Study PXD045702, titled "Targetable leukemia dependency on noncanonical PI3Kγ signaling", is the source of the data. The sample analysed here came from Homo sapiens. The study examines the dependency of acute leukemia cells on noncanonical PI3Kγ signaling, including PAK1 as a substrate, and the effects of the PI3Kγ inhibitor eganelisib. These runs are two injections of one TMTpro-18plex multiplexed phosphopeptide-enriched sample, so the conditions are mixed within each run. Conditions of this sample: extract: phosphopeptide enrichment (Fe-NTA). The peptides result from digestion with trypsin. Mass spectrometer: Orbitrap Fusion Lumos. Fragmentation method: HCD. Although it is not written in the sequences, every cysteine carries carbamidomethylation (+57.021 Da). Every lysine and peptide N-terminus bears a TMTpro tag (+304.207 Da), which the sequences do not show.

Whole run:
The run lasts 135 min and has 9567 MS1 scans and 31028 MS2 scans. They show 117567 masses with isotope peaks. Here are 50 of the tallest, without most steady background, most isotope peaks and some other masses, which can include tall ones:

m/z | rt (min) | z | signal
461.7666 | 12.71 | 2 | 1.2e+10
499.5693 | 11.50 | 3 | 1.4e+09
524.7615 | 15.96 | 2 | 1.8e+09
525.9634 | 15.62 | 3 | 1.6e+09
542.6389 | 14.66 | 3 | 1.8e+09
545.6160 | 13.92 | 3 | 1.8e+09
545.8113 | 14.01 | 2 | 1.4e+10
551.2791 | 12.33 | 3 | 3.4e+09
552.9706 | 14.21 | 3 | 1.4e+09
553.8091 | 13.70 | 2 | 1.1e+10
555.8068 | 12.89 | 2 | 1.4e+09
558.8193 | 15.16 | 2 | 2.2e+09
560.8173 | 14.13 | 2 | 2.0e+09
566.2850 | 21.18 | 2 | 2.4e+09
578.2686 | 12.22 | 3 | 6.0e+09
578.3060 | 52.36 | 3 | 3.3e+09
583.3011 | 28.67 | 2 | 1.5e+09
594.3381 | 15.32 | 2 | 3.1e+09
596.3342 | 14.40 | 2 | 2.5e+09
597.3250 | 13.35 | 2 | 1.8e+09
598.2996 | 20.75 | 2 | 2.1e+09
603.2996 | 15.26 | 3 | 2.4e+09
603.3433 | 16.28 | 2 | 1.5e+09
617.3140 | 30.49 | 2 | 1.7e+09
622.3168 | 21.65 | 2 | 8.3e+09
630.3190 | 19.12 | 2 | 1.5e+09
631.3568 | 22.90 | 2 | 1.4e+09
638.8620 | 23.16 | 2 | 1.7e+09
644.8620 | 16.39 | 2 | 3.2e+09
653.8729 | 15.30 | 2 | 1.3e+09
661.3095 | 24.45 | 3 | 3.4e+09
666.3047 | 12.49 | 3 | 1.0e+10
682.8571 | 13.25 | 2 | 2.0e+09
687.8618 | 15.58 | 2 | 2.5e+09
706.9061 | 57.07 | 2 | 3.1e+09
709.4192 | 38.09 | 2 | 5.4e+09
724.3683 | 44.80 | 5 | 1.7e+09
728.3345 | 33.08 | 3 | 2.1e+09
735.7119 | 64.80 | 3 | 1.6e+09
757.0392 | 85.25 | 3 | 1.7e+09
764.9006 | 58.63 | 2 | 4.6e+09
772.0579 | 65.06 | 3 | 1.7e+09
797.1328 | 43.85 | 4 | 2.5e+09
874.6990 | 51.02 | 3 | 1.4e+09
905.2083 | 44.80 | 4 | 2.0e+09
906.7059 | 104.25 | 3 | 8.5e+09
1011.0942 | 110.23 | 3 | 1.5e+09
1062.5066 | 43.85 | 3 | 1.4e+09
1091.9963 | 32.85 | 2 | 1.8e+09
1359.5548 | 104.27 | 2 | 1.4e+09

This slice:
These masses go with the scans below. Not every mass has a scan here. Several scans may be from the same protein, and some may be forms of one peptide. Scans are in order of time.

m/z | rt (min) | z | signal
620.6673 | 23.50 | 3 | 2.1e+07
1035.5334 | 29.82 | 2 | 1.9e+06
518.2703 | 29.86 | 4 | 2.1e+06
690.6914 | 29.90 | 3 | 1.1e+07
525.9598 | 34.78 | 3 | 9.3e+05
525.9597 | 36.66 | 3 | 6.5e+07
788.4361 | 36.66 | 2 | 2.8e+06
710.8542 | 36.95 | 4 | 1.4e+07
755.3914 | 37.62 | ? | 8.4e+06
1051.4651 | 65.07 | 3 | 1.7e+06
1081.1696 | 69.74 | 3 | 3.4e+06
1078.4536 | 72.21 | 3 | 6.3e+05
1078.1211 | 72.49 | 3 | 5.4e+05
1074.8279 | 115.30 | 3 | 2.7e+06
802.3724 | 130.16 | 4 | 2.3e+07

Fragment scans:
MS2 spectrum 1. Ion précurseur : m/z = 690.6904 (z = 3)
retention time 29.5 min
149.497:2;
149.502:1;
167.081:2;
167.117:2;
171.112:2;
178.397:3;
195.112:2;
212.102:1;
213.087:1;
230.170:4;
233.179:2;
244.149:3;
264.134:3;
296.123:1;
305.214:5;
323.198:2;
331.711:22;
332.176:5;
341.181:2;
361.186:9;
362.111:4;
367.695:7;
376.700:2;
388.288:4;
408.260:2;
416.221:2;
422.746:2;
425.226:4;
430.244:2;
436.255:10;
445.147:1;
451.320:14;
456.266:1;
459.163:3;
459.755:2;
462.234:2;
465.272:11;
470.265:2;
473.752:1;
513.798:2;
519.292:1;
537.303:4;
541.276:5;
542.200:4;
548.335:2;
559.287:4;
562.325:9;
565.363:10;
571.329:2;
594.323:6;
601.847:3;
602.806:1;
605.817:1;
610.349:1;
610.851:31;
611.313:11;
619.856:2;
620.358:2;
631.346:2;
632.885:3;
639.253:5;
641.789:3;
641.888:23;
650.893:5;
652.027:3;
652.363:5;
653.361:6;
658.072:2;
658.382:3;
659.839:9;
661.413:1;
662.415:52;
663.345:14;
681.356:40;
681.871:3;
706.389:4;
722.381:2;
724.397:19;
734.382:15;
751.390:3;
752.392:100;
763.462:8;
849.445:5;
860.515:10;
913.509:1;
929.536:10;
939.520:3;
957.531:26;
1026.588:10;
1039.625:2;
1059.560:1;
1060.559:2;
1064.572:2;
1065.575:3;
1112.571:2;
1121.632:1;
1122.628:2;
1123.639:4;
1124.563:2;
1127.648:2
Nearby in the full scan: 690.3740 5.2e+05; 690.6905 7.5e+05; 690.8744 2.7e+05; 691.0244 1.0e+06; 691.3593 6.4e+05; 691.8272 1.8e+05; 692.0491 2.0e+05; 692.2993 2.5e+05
Best hit: MTGSAPPPS(+79.97)PTPNK [0.99]
Source protein: Zinc finger MYM-type protein 2 (ZMYM2, Q9UBW7)
Peak labels:
167.117: PP-CO internal
195.112: PP internal
212.102: PN internal
305.214: cleaved tag
323.198: y3-NH3(2+)
331.711: y3(2+)
362.111: PPS(+79.97) internal
408.260: a1
436.255: b1
451.320: y1
459.163: PPPS(+79.97) internal
465.272: y6-H3PO4(2+)
513.798: y7-H3PO4(2+)
519.292: b2-H2O
537.303: b2
548.335: y2-NH3
562.325: y8-H3PO4(2+)
565.363: y2
594.323: b3
610.851: y9-H3PO4(2+)
611.313: y8(2+)
653.361: a4
659.839: y9(2+)
662.415: y3
663.345: b4-H2O
681.356: b4
724.397: a5
734.382: b5-H2O
752.392: b5
763.462: y4
849.445: b6
860.515: y5
929.536: y6-H3PO4
1026.588: y7-H3PO4
1112.571: b9-H3PO4
1123.639: y8-H3PO4
1124.563: y7

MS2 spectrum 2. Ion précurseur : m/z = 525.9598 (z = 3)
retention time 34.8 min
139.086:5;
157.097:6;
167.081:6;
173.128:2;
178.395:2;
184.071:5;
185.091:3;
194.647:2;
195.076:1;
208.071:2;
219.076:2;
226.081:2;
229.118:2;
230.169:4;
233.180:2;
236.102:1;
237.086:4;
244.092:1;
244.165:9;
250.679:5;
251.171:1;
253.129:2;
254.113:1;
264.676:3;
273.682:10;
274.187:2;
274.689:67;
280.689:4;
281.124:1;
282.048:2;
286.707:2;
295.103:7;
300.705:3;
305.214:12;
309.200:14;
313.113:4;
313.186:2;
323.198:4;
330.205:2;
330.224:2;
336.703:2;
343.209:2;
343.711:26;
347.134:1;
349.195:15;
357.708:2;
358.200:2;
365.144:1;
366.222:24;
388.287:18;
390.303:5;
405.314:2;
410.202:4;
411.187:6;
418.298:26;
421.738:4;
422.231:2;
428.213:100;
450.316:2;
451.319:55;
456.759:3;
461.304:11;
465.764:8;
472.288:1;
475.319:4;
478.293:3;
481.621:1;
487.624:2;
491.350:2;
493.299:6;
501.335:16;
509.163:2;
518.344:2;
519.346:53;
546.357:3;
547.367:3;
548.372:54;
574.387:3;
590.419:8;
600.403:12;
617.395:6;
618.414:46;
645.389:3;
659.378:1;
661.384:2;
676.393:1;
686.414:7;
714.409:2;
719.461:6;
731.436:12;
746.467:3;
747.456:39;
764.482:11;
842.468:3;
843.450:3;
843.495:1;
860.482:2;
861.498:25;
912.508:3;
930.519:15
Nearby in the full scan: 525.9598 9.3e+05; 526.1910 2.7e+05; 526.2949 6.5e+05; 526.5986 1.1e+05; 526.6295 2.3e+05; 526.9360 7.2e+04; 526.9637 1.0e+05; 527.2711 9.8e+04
Best hit: LTVENS(+79.97)PK [0.99]
Source protein: Density-regulated protein (DENR, O43583)
Peak labels:
226.081: EN-H2O internal
229.118: VE internal
244.092: EN internal
274.689: y2(2+)
282.048: NS(+79.97) internal
305.214: cleaved tag
309.200: y3-H3PO4(2+)
366.222: y4-H3PO4(2+)
390.303: a1
418.298: b1
451.319: y1
491.350: a2
493.299: parent-H3PO4(3+)
501.335: b2-H2O
519.346: b2
548.372: y2
590.419: a3
600.403: b3-H2O
617.395: y3-H3PO4
618.414: b3
719.461: a4
731.436: y4-H3PO4
747.456: b4
843.495: b5-H2O
860.482: y5-H3PO4
861.498: b5
930.519: b6-H3PO4

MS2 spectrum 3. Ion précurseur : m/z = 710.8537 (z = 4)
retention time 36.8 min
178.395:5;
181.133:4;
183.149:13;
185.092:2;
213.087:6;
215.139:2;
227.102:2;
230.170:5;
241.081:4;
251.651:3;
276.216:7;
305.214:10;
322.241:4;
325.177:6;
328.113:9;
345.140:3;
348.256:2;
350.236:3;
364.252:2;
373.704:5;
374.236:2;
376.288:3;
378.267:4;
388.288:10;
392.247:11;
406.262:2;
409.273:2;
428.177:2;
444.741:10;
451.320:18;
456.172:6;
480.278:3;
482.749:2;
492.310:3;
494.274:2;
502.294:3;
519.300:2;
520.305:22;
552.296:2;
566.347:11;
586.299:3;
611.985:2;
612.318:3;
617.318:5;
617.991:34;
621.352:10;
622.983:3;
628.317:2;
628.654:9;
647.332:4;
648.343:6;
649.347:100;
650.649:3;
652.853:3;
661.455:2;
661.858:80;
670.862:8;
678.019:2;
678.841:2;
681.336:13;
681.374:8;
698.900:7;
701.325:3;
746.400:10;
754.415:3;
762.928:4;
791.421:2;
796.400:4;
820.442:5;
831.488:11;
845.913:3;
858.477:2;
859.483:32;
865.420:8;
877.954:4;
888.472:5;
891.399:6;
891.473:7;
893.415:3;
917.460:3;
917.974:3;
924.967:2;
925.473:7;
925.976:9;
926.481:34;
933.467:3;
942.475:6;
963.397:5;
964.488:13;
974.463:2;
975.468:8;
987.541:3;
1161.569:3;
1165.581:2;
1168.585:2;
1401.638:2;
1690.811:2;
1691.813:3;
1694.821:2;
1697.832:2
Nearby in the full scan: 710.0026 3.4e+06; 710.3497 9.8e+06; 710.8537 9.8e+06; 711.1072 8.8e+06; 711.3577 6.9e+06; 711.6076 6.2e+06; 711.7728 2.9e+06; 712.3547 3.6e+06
Best hit: no peptide assigned

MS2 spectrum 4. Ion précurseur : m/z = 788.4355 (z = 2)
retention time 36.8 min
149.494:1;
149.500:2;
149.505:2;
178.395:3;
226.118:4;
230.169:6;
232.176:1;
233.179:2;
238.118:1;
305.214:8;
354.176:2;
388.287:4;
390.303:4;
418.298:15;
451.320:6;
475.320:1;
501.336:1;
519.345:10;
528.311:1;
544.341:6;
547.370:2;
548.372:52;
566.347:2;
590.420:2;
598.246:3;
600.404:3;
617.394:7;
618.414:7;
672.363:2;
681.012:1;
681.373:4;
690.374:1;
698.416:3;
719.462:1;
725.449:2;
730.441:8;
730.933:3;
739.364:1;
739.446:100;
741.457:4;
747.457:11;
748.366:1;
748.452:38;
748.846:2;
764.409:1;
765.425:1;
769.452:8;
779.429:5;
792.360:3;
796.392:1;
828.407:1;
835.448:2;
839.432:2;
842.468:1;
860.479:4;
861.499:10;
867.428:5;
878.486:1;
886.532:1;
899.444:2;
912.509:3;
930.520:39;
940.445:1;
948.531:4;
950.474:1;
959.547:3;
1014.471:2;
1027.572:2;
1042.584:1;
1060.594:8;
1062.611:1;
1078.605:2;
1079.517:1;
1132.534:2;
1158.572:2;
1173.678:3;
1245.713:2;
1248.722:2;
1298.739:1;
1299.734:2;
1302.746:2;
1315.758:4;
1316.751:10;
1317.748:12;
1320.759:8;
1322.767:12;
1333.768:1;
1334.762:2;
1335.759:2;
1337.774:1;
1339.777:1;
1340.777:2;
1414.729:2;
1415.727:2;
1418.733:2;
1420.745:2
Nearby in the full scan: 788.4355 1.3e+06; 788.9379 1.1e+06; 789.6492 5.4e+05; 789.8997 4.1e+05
Same neutral mass as scan 2, in a different charge state, but 2 min later. Recurring here: that scan's b1, b2, b3, b4, b5, y1 and y2.
Best hit: LTVENS(+79.97)PK [0.99]
Source protein: Density-regulated protein (DENR, O43583)
Peak labels:
305.214: cleaved tag
390.303: a1
418.298: b1
451.320: y1
501.336: b2-H2O
519.345: b2
548.372: y2
590.420: a3
600.404: b3-H2O
617.394: y3-H3PO4
618.414: b3
719.462: a4
739.446: parent-H3PO4(2+)
747.457: b4
779.429: parent-H2O(2+)
860.479: y5-H3PO4
861.499: b5
930.520: b6-H3PO4
940.445: y5-H2O
959.547: y6-H3PO4
1027.572: b7-H3PO4
1060.594: y7-H3PO4
1158.572: y7

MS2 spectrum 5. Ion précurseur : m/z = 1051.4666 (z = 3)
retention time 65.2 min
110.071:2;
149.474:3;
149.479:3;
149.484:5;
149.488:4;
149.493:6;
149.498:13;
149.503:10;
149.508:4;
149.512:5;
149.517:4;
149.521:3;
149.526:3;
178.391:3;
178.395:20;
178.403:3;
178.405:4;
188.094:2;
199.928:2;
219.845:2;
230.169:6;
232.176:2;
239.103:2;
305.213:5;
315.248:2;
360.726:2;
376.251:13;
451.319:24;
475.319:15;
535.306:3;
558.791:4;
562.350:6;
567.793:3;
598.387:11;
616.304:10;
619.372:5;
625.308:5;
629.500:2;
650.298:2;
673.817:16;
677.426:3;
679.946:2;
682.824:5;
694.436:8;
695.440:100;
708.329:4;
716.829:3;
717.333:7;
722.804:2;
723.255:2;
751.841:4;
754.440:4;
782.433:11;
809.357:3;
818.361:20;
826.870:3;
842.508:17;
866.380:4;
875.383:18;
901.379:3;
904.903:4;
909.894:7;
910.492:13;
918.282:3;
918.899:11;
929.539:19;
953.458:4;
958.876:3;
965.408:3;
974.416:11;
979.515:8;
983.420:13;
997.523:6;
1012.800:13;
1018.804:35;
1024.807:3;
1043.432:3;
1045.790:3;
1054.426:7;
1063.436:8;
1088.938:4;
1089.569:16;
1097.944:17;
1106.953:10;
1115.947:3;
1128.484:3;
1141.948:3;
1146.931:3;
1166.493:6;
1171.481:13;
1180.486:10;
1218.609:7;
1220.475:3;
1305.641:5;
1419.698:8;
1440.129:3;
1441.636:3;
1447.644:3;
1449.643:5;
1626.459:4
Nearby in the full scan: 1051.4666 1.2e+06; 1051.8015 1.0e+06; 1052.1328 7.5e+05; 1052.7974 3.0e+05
Best hit: AVSGYQSHDDS(+79.97)SDNSECSFPFK [0.65] / AVSGYQS(+79.97)HDDSSDNSECSFPFK [0.30]
The fragments leave the site open.
Source protein: Zinc finger MYM-type protein 2 (ZMYM2, Q9UBW7)
Peak labels for the leading candidate:
110.071: immonium H
305.213: cleaved tag
376.251: b1
451.319: y1
475.319: b2
558.791: b8-H2O(2+)
562.350: b3
567.793: b8(2+)
598.387: y2
616.304: b9-H2O(2+)
619.372: b4
625.308: b9(2+)
673.817: b10-H2O(2+)
677.426: y3-H2O
682.824: b10(2+)
695.440: y3
717.333: b11-H3PO4(2+)
754.440: a5
782.433: b5
818.361: b13-H3PO4(2+)
842.508: y4
875.383: b14-H3PO4(2+)
910.492: b6
918.899: b15-H3PO4(2+)
929.539: y5
958.876: b15-H2O(2+)
979.515: b7-H2O
983.420: b16-H3PO4(2+)
997.523: b7
1018.804: parent-H3PO4(3+)
1045.790: parent-NH3(3+)
1063.436: b17-H3PO4(2+)
1089.569: y6
1106.953: b18-H3PO4(2+)
1146.931: b18-H2O(2+)
1180.486: b19-H3PO4(2+)
1218.609: y7
1220.475: b19-H2O(2+)
1305.641: y8
1419.698: y9

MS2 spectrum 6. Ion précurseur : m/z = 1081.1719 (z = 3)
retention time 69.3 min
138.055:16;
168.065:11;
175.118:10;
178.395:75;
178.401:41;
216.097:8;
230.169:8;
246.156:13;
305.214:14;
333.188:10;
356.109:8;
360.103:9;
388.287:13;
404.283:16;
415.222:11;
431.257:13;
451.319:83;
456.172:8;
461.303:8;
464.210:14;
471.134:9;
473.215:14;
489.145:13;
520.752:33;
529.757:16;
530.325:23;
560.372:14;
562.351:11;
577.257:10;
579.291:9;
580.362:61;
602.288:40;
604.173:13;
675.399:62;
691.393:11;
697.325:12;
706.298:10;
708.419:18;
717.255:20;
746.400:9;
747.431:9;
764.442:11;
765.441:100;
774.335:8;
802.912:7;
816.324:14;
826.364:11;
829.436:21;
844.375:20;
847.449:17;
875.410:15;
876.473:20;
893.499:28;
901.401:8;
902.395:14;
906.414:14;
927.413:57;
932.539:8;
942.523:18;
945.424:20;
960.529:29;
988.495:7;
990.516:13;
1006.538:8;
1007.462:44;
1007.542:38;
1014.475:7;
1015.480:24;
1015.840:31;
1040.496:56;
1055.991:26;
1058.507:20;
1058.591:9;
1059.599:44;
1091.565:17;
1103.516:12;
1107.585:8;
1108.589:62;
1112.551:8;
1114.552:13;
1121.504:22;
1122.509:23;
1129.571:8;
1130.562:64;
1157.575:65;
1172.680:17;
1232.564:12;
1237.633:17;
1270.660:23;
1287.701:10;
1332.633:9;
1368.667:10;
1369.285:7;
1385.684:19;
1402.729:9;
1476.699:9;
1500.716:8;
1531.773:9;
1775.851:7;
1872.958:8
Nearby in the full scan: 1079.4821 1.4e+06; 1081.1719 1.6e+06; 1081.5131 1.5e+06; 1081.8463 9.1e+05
Best hit: GS(+79.97)VSETIVIDDEEDMETNQGQEK [0.99]
Source protein: Zinc finger MYM-type protein 2 (ZMYM2, Q9UBW7)
Peak labels:
216.097: TN internal
305.214: cleaved tag
360.103: DDE internal
431.257: b2-H3PO4
451.319: y1
489.145: DDEE internal
530.325: b3-H3PO4
562.351: y2-H2O
580.362: y2
691.393: y3-NH3
697.325: b4-H2O
708.419: y3
746.400: b5-H3PO4
747.431: y4-H2O
765.441: y4
826.364: b5-H2O
844.375: b5
847.449: b6-H3PO4
876.473: y5-NH3
893.499: y5
927.413: b6-H2O
945.424: b6
960.529: b7-H3PO4
990.516: y6-NH3
1007.542: y6
1040.496: b7-H2O
1058.507: b7
1059.599: b8-H3PO4
1091.565: y7-NH3
1108.589: y7
1157.575: b8
1172.680: b9-H3PO4
1237.633: y8
1270.660: b9
1287.701: b10-H3PO4
1368.667: y9
1385.684: b10
1402.729: b11-H3PO4
1500.716: b11
1531.773: b12-H3PO4
1775.851: b14-H3PO4

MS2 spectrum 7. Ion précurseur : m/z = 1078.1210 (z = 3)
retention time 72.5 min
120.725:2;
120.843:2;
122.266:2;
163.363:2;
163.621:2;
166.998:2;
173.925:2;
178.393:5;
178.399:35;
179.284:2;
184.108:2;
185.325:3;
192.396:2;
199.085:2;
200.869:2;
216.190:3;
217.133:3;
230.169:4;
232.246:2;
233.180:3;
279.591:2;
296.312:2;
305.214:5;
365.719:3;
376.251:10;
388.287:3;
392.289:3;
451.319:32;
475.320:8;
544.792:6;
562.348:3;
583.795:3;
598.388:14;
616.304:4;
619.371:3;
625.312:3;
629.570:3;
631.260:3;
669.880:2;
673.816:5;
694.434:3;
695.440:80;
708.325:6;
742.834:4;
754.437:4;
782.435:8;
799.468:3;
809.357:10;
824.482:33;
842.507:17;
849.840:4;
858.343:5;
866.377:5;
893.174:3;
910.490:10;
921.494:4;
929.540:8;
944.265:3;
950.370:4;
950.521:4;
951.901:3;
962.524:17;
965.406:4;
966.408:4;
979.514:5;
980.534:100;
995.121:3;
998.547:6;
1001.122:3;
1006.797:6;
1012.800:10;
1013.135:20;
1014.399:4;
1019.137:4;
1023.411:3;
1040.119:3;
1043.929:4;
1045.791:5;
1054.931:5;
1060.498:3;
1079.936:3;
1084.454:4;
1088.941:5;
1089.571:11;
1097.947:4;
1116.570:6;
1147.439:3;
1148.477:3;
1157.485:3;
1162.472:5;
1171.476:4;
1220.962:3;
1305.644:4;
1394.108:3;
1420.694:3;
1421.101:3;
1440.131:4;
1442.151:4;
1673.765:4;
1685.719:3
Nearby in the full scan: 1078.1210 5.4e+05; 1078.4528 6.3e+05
Best hit: AVSGYQS(+79.97)HDDSS(+79.97)DNSECSFPFK [0.50] / AVSGYQS(+79.97)HDDS(+79.97)SDNSECSFPFK [0.45]
The fragments leave the site open.
Source protein: Zinc finger MYM-type protein 2 (ZMYM2, Q9UBW7)
Peak labels for the leading candidate:
305.214: cleaved tag
376.251: b1
451.319: y1
475.320: b2
562.348: b3
598.388: y2
616.304: b9-H3PO4(2+)
619.371: b4
673.816: b10-H3PO4(2+)
695.440: y3
754.437: a5
782.435: b5
842.507: y4
858.343: b13-H3PO4(2+)
910.490: b6
929.540: y5
979.514: b7-H3PO4
1023.411: b16-H3PO4(2+)
1089.571: y6
1116.570: b8-H3PO4
1305.644: y8

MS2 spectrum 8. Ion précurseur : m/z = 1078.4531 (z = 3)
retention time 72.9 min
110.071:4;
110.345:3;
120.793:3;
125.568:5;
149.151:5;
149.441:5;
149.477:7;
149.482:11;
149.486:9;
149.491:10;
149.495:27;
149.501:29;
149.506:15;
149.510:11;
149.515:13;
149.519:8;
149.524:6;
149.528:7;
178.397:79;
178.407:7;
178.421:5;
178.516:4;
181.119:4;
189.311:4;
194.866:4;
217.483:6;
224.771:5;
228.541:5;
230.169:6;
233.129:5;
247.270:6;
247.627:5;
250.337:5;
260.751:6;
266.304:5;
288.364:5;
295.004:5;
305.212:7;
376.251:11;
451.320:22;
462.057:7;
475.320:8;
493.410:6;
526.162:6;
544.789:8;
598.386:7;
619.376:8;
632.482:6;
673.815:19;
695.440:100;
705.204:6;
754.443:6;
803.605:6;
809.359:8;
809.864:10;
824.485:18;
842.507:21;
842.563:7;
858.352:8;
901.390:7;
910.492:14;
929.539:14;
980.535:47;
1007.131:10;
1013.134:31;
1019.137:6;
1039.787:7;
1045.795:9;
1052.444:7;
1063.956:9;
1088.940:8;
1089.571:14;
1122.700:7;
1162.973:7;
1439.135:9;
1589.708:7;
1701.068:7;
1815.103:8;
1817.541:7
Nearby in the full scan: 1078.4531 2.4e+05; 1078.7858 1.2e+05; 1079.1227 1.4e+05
Best hit: AVSGYQS(+79.97)HDDS(+79.97)SDNSECSFPFK via the M+1 peak [0.45] / AVSGYQS(+79.97)HDDSS(+79.97)DNSECSFPFK via the M+1 peak [0.40] / AVSGYQS(+79.97)HDDSSDNS(+79.97)ECSFPFK via the M+1 peak [0.10]
The fragments leave the site open.
Source protein: Zinc finger MYM-type protein 2 (ZMYM2, Q9UBW7)
Peak labels for the leading candidate:
110.071: immonium H
305.212: cleaved tag
376.251: b1
451.320: y1
475.320: b2
598.386: y2
619.376: b4
673.815: b10-H3PO4(2+)
695.440: y3
842.507: y4
858.352: b13-H3PO4(2+)
910.492: b6
929.539: y5
1089.571: y6

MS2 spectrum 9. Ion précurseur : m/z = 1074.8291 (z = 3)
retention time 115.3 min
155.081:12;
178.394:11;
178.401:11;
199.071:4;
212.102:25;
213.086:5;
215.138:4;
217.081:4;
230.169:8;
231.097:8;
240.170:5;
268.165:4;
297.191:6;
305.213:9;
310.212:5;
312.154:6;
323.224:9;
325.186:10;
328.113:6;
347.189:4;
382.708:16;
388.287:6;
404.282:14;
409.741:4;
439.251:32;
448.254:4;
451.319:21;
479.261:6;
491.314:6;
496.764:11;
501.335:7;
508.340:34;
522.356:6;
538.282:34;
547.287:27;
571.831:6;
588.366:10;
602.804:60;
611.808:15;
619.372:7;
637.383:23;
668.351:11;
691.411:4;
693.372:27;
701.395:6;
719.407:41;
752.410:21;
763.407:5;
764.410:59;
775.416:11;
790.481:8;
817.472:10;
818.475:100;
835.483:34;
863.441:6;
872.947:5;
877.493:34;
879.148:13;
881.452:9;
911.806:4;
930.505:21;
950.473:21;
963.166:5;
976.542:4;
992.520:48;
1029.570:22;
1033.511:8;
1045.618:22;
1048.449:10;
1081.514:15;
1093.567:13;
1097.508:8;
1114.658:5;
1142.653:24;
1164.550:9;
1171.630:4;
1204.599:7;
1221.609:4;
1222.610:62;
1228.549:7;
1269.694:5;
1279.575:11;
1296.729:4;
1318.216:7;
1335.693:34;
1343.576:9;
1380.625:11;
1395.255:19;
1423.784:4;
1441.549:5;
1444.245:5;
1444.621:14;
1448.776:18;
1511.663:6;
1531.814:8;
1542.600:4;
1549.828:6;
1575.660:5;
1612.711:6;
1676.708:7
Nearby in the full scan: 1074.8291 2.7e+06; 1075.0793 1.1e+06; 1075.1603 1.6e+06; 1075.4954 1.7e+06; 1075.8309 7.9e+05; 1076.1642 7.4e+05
Best hit: VSSDALDTELLTMTDM(+15.99)MS(+79.97)EDEGK [0.55] / VSSDALDTELLTMTDMM(+15.99)S(+79.97)EDEGK [0.40]
The fragments leave the site open.
Source protein: Zinc finger MYM-type protein 2 (ZMYM2, Q9UBW7)
Peak labels for the leading candidate:
305.213: cleaved tag
404.282: b1
451.319: y1
491.314: b2
508.340: y2
619.372: y3-H2O
637.383: y3
693.372: b4
752.410: y4
764.410: b5
863.441: y5-H2O
877.493: b6
881.452: y5
950.473: y6-H3PO4
992.520: b7
1048.449: y6
1081.514: y7-H3PO4
1093.567: b8
1204.599: b9-H2O
1222.610: b9
1228.549: y8-H3PO4
1335.693: b10
1343.576: y9-H3PO4
1441.549: y9
1444.621: y10-H3PO4
1448.776: b11
1531.814: b12-H2O
1542.600: y10
1549.828: b12
1575.660: y11-H3PO4
1676.708: y12-H3PO4

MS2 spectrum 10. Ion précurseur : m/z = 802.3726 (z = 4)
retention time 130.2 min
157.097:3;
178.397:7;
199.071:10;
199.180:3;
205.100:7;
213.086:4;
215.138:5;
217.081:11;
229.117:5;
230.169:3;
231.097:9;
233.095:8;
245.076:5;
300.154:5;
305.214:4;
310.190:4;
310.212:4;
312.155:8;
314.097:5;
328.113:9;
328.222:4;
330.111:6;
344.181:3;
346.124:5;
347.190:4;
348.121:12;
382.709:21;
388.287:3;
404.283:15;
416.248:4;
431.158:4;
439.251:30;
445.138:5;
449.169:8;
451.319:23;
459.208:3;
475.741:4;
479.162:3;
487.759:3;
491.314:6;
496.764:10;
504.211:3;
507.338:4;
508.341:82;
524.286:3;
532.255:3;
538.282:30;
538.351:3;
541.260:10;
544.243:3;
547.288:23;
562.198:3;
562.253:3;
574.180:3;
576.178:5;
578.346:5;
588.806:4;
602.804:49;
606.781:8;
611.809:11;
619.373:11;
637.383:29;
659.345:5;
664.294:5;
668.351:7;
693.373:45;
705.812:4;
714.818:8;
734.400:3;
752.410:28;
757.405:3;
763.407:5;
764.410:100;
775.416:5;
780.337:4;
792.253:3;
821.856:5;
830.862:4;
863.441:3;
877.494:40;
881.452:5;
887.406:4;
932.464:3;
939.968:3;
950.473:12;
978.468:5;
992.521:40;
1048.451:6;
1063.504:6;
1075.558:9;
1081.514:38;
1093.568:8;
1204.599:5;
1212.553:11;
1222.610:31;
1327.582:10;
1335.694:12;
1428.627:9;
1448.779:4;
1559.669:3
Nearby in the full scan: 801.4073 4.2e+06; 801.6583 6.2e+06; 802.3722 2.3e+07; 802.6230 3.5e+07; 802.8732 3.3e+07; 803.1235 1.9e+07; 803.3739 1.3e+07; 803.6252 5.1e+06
Best hit: VSSDALDTELLTMTDMMS(+79.97)EDEGK [0.99]
Source protein: Zinc finger MYM-type protein 2 (ZMYM2, Q9UBW7)
Peak labels:
199.071: DT-H2O internal
205.100: TM-CO internal
213.086: TE-H2O internal
215.138: LT internal
217.081: DT internal
229.117: LD internal
231.097: TE internal
233.095: TM internal
245.076: ED internal
300.154: DAL internal
305.214: cleaved tag
310.190: y3-H2O(2+)
310.212: LLT-H2O internal
328.113: DTE-H2O internal
328.222: LLT internal
330.111: MTD-H2O internal
344.181: TEL internal
346.124: DTE internal
348.121: MTD internal
404.283: b1
449.169: TMTD internal
451.319: y1
459.208: LDTE internal
475.741: y6-H3PO4(2+)
479.162: MTDM internal
491.314: b2
508.341: y2
541.260: y7-H3PO4(2+)
578.346: b3
606.781: y8-H3PO4(2+)
619.373: y3-H2O
637.383: y3
664.294: y9-H3PO4(2+)
693.373: b4
714.818: y10-H3PO4(2+)
734.400: y4-H2O
752.410: y4
764.410: b5
780.337: y11-H3PO4(2+)
830.862: y12-H3PO4(2+)
863.441: y5-H2O
877.494: b6
881.452: y5
887.406: y13-H3PO4(2+)
950.473: y6-H3PO4
992.521: b7
1048.451: y6
1075.558: b8-H2O
1081.514: y7-H3PO4
1093.568: b8
1204.599: b9-H2O
1212.553: y8-H3PO4
1222.610: b9
1327.582: y9-H3PO4
1335.694: b10
1428.627: y10-H3PO4
1448.779: b11
1559.669: y11-H3PO4

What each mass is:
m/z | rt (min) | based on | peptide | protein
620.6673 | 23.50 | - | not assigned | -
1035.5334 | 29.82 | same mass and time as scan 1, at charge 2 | MTGSAPPPS(+79.97)PTPNK | ZMYM2
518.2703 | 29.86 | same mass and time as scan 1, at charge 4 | MTGSAPPPS(+79.97)PTPNK | ZMYM2
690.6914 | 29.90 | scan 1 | MTGSAPPPS(+79.97)PTPNK | ZMYM2
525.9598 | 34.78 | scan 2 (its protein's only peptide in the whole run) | LTVENS(+79.97)PK | DENR (rests on one peptide)
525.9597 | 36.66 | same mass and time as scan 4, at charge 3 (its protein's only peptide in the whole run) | LTVENS(+79.97)PK | DENR (rests on one peptide)
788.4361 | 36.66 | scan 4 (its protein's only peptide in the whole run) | LTVENS(+79.97)PK | DENR (rests on one peptide)
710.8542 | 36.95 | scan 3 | not assigned | -
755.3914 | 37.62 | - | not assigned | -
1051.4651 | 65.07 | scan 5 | AVSGYQSHDDS(+79.97)SDNSECSFPFK (site uncertain) | ZMYM2
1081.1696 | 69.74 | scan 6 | GS(+79.97)VSETIVIDDEEDMETNQGQEK | ZMYM2
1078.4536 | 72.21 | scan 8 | AVSGYQS(+79.97)HDDS(+79.97)SDNSECSFPFK via the M+1 peak (site uncertain) | ZMYM2
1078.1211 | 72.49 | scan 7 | AVSGYQS(+79.97)HDDSS(+79.97)DNSECSFPFK (site uncertain) | ZMYM2
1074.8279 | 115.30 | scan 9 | VSSDALDTELLTMTDM(+15.99)MS(+79.97)EDEGK (site uncertain) | ZMYM2
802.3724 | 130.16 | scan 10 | VSSDALDTELLTMTDMMS(+79.97)EDEGK | ZMYM2

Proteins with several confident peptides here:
- Scans 1, 5, 6, 7, 8, 9 and 10: 4 peptides of Zinc finger MYM-type protein 2 (ZMYM2, Q9UBW7). These scans cover residues 111-133, 830-843, 941-963 and 1050-1071 of its 1377 residues.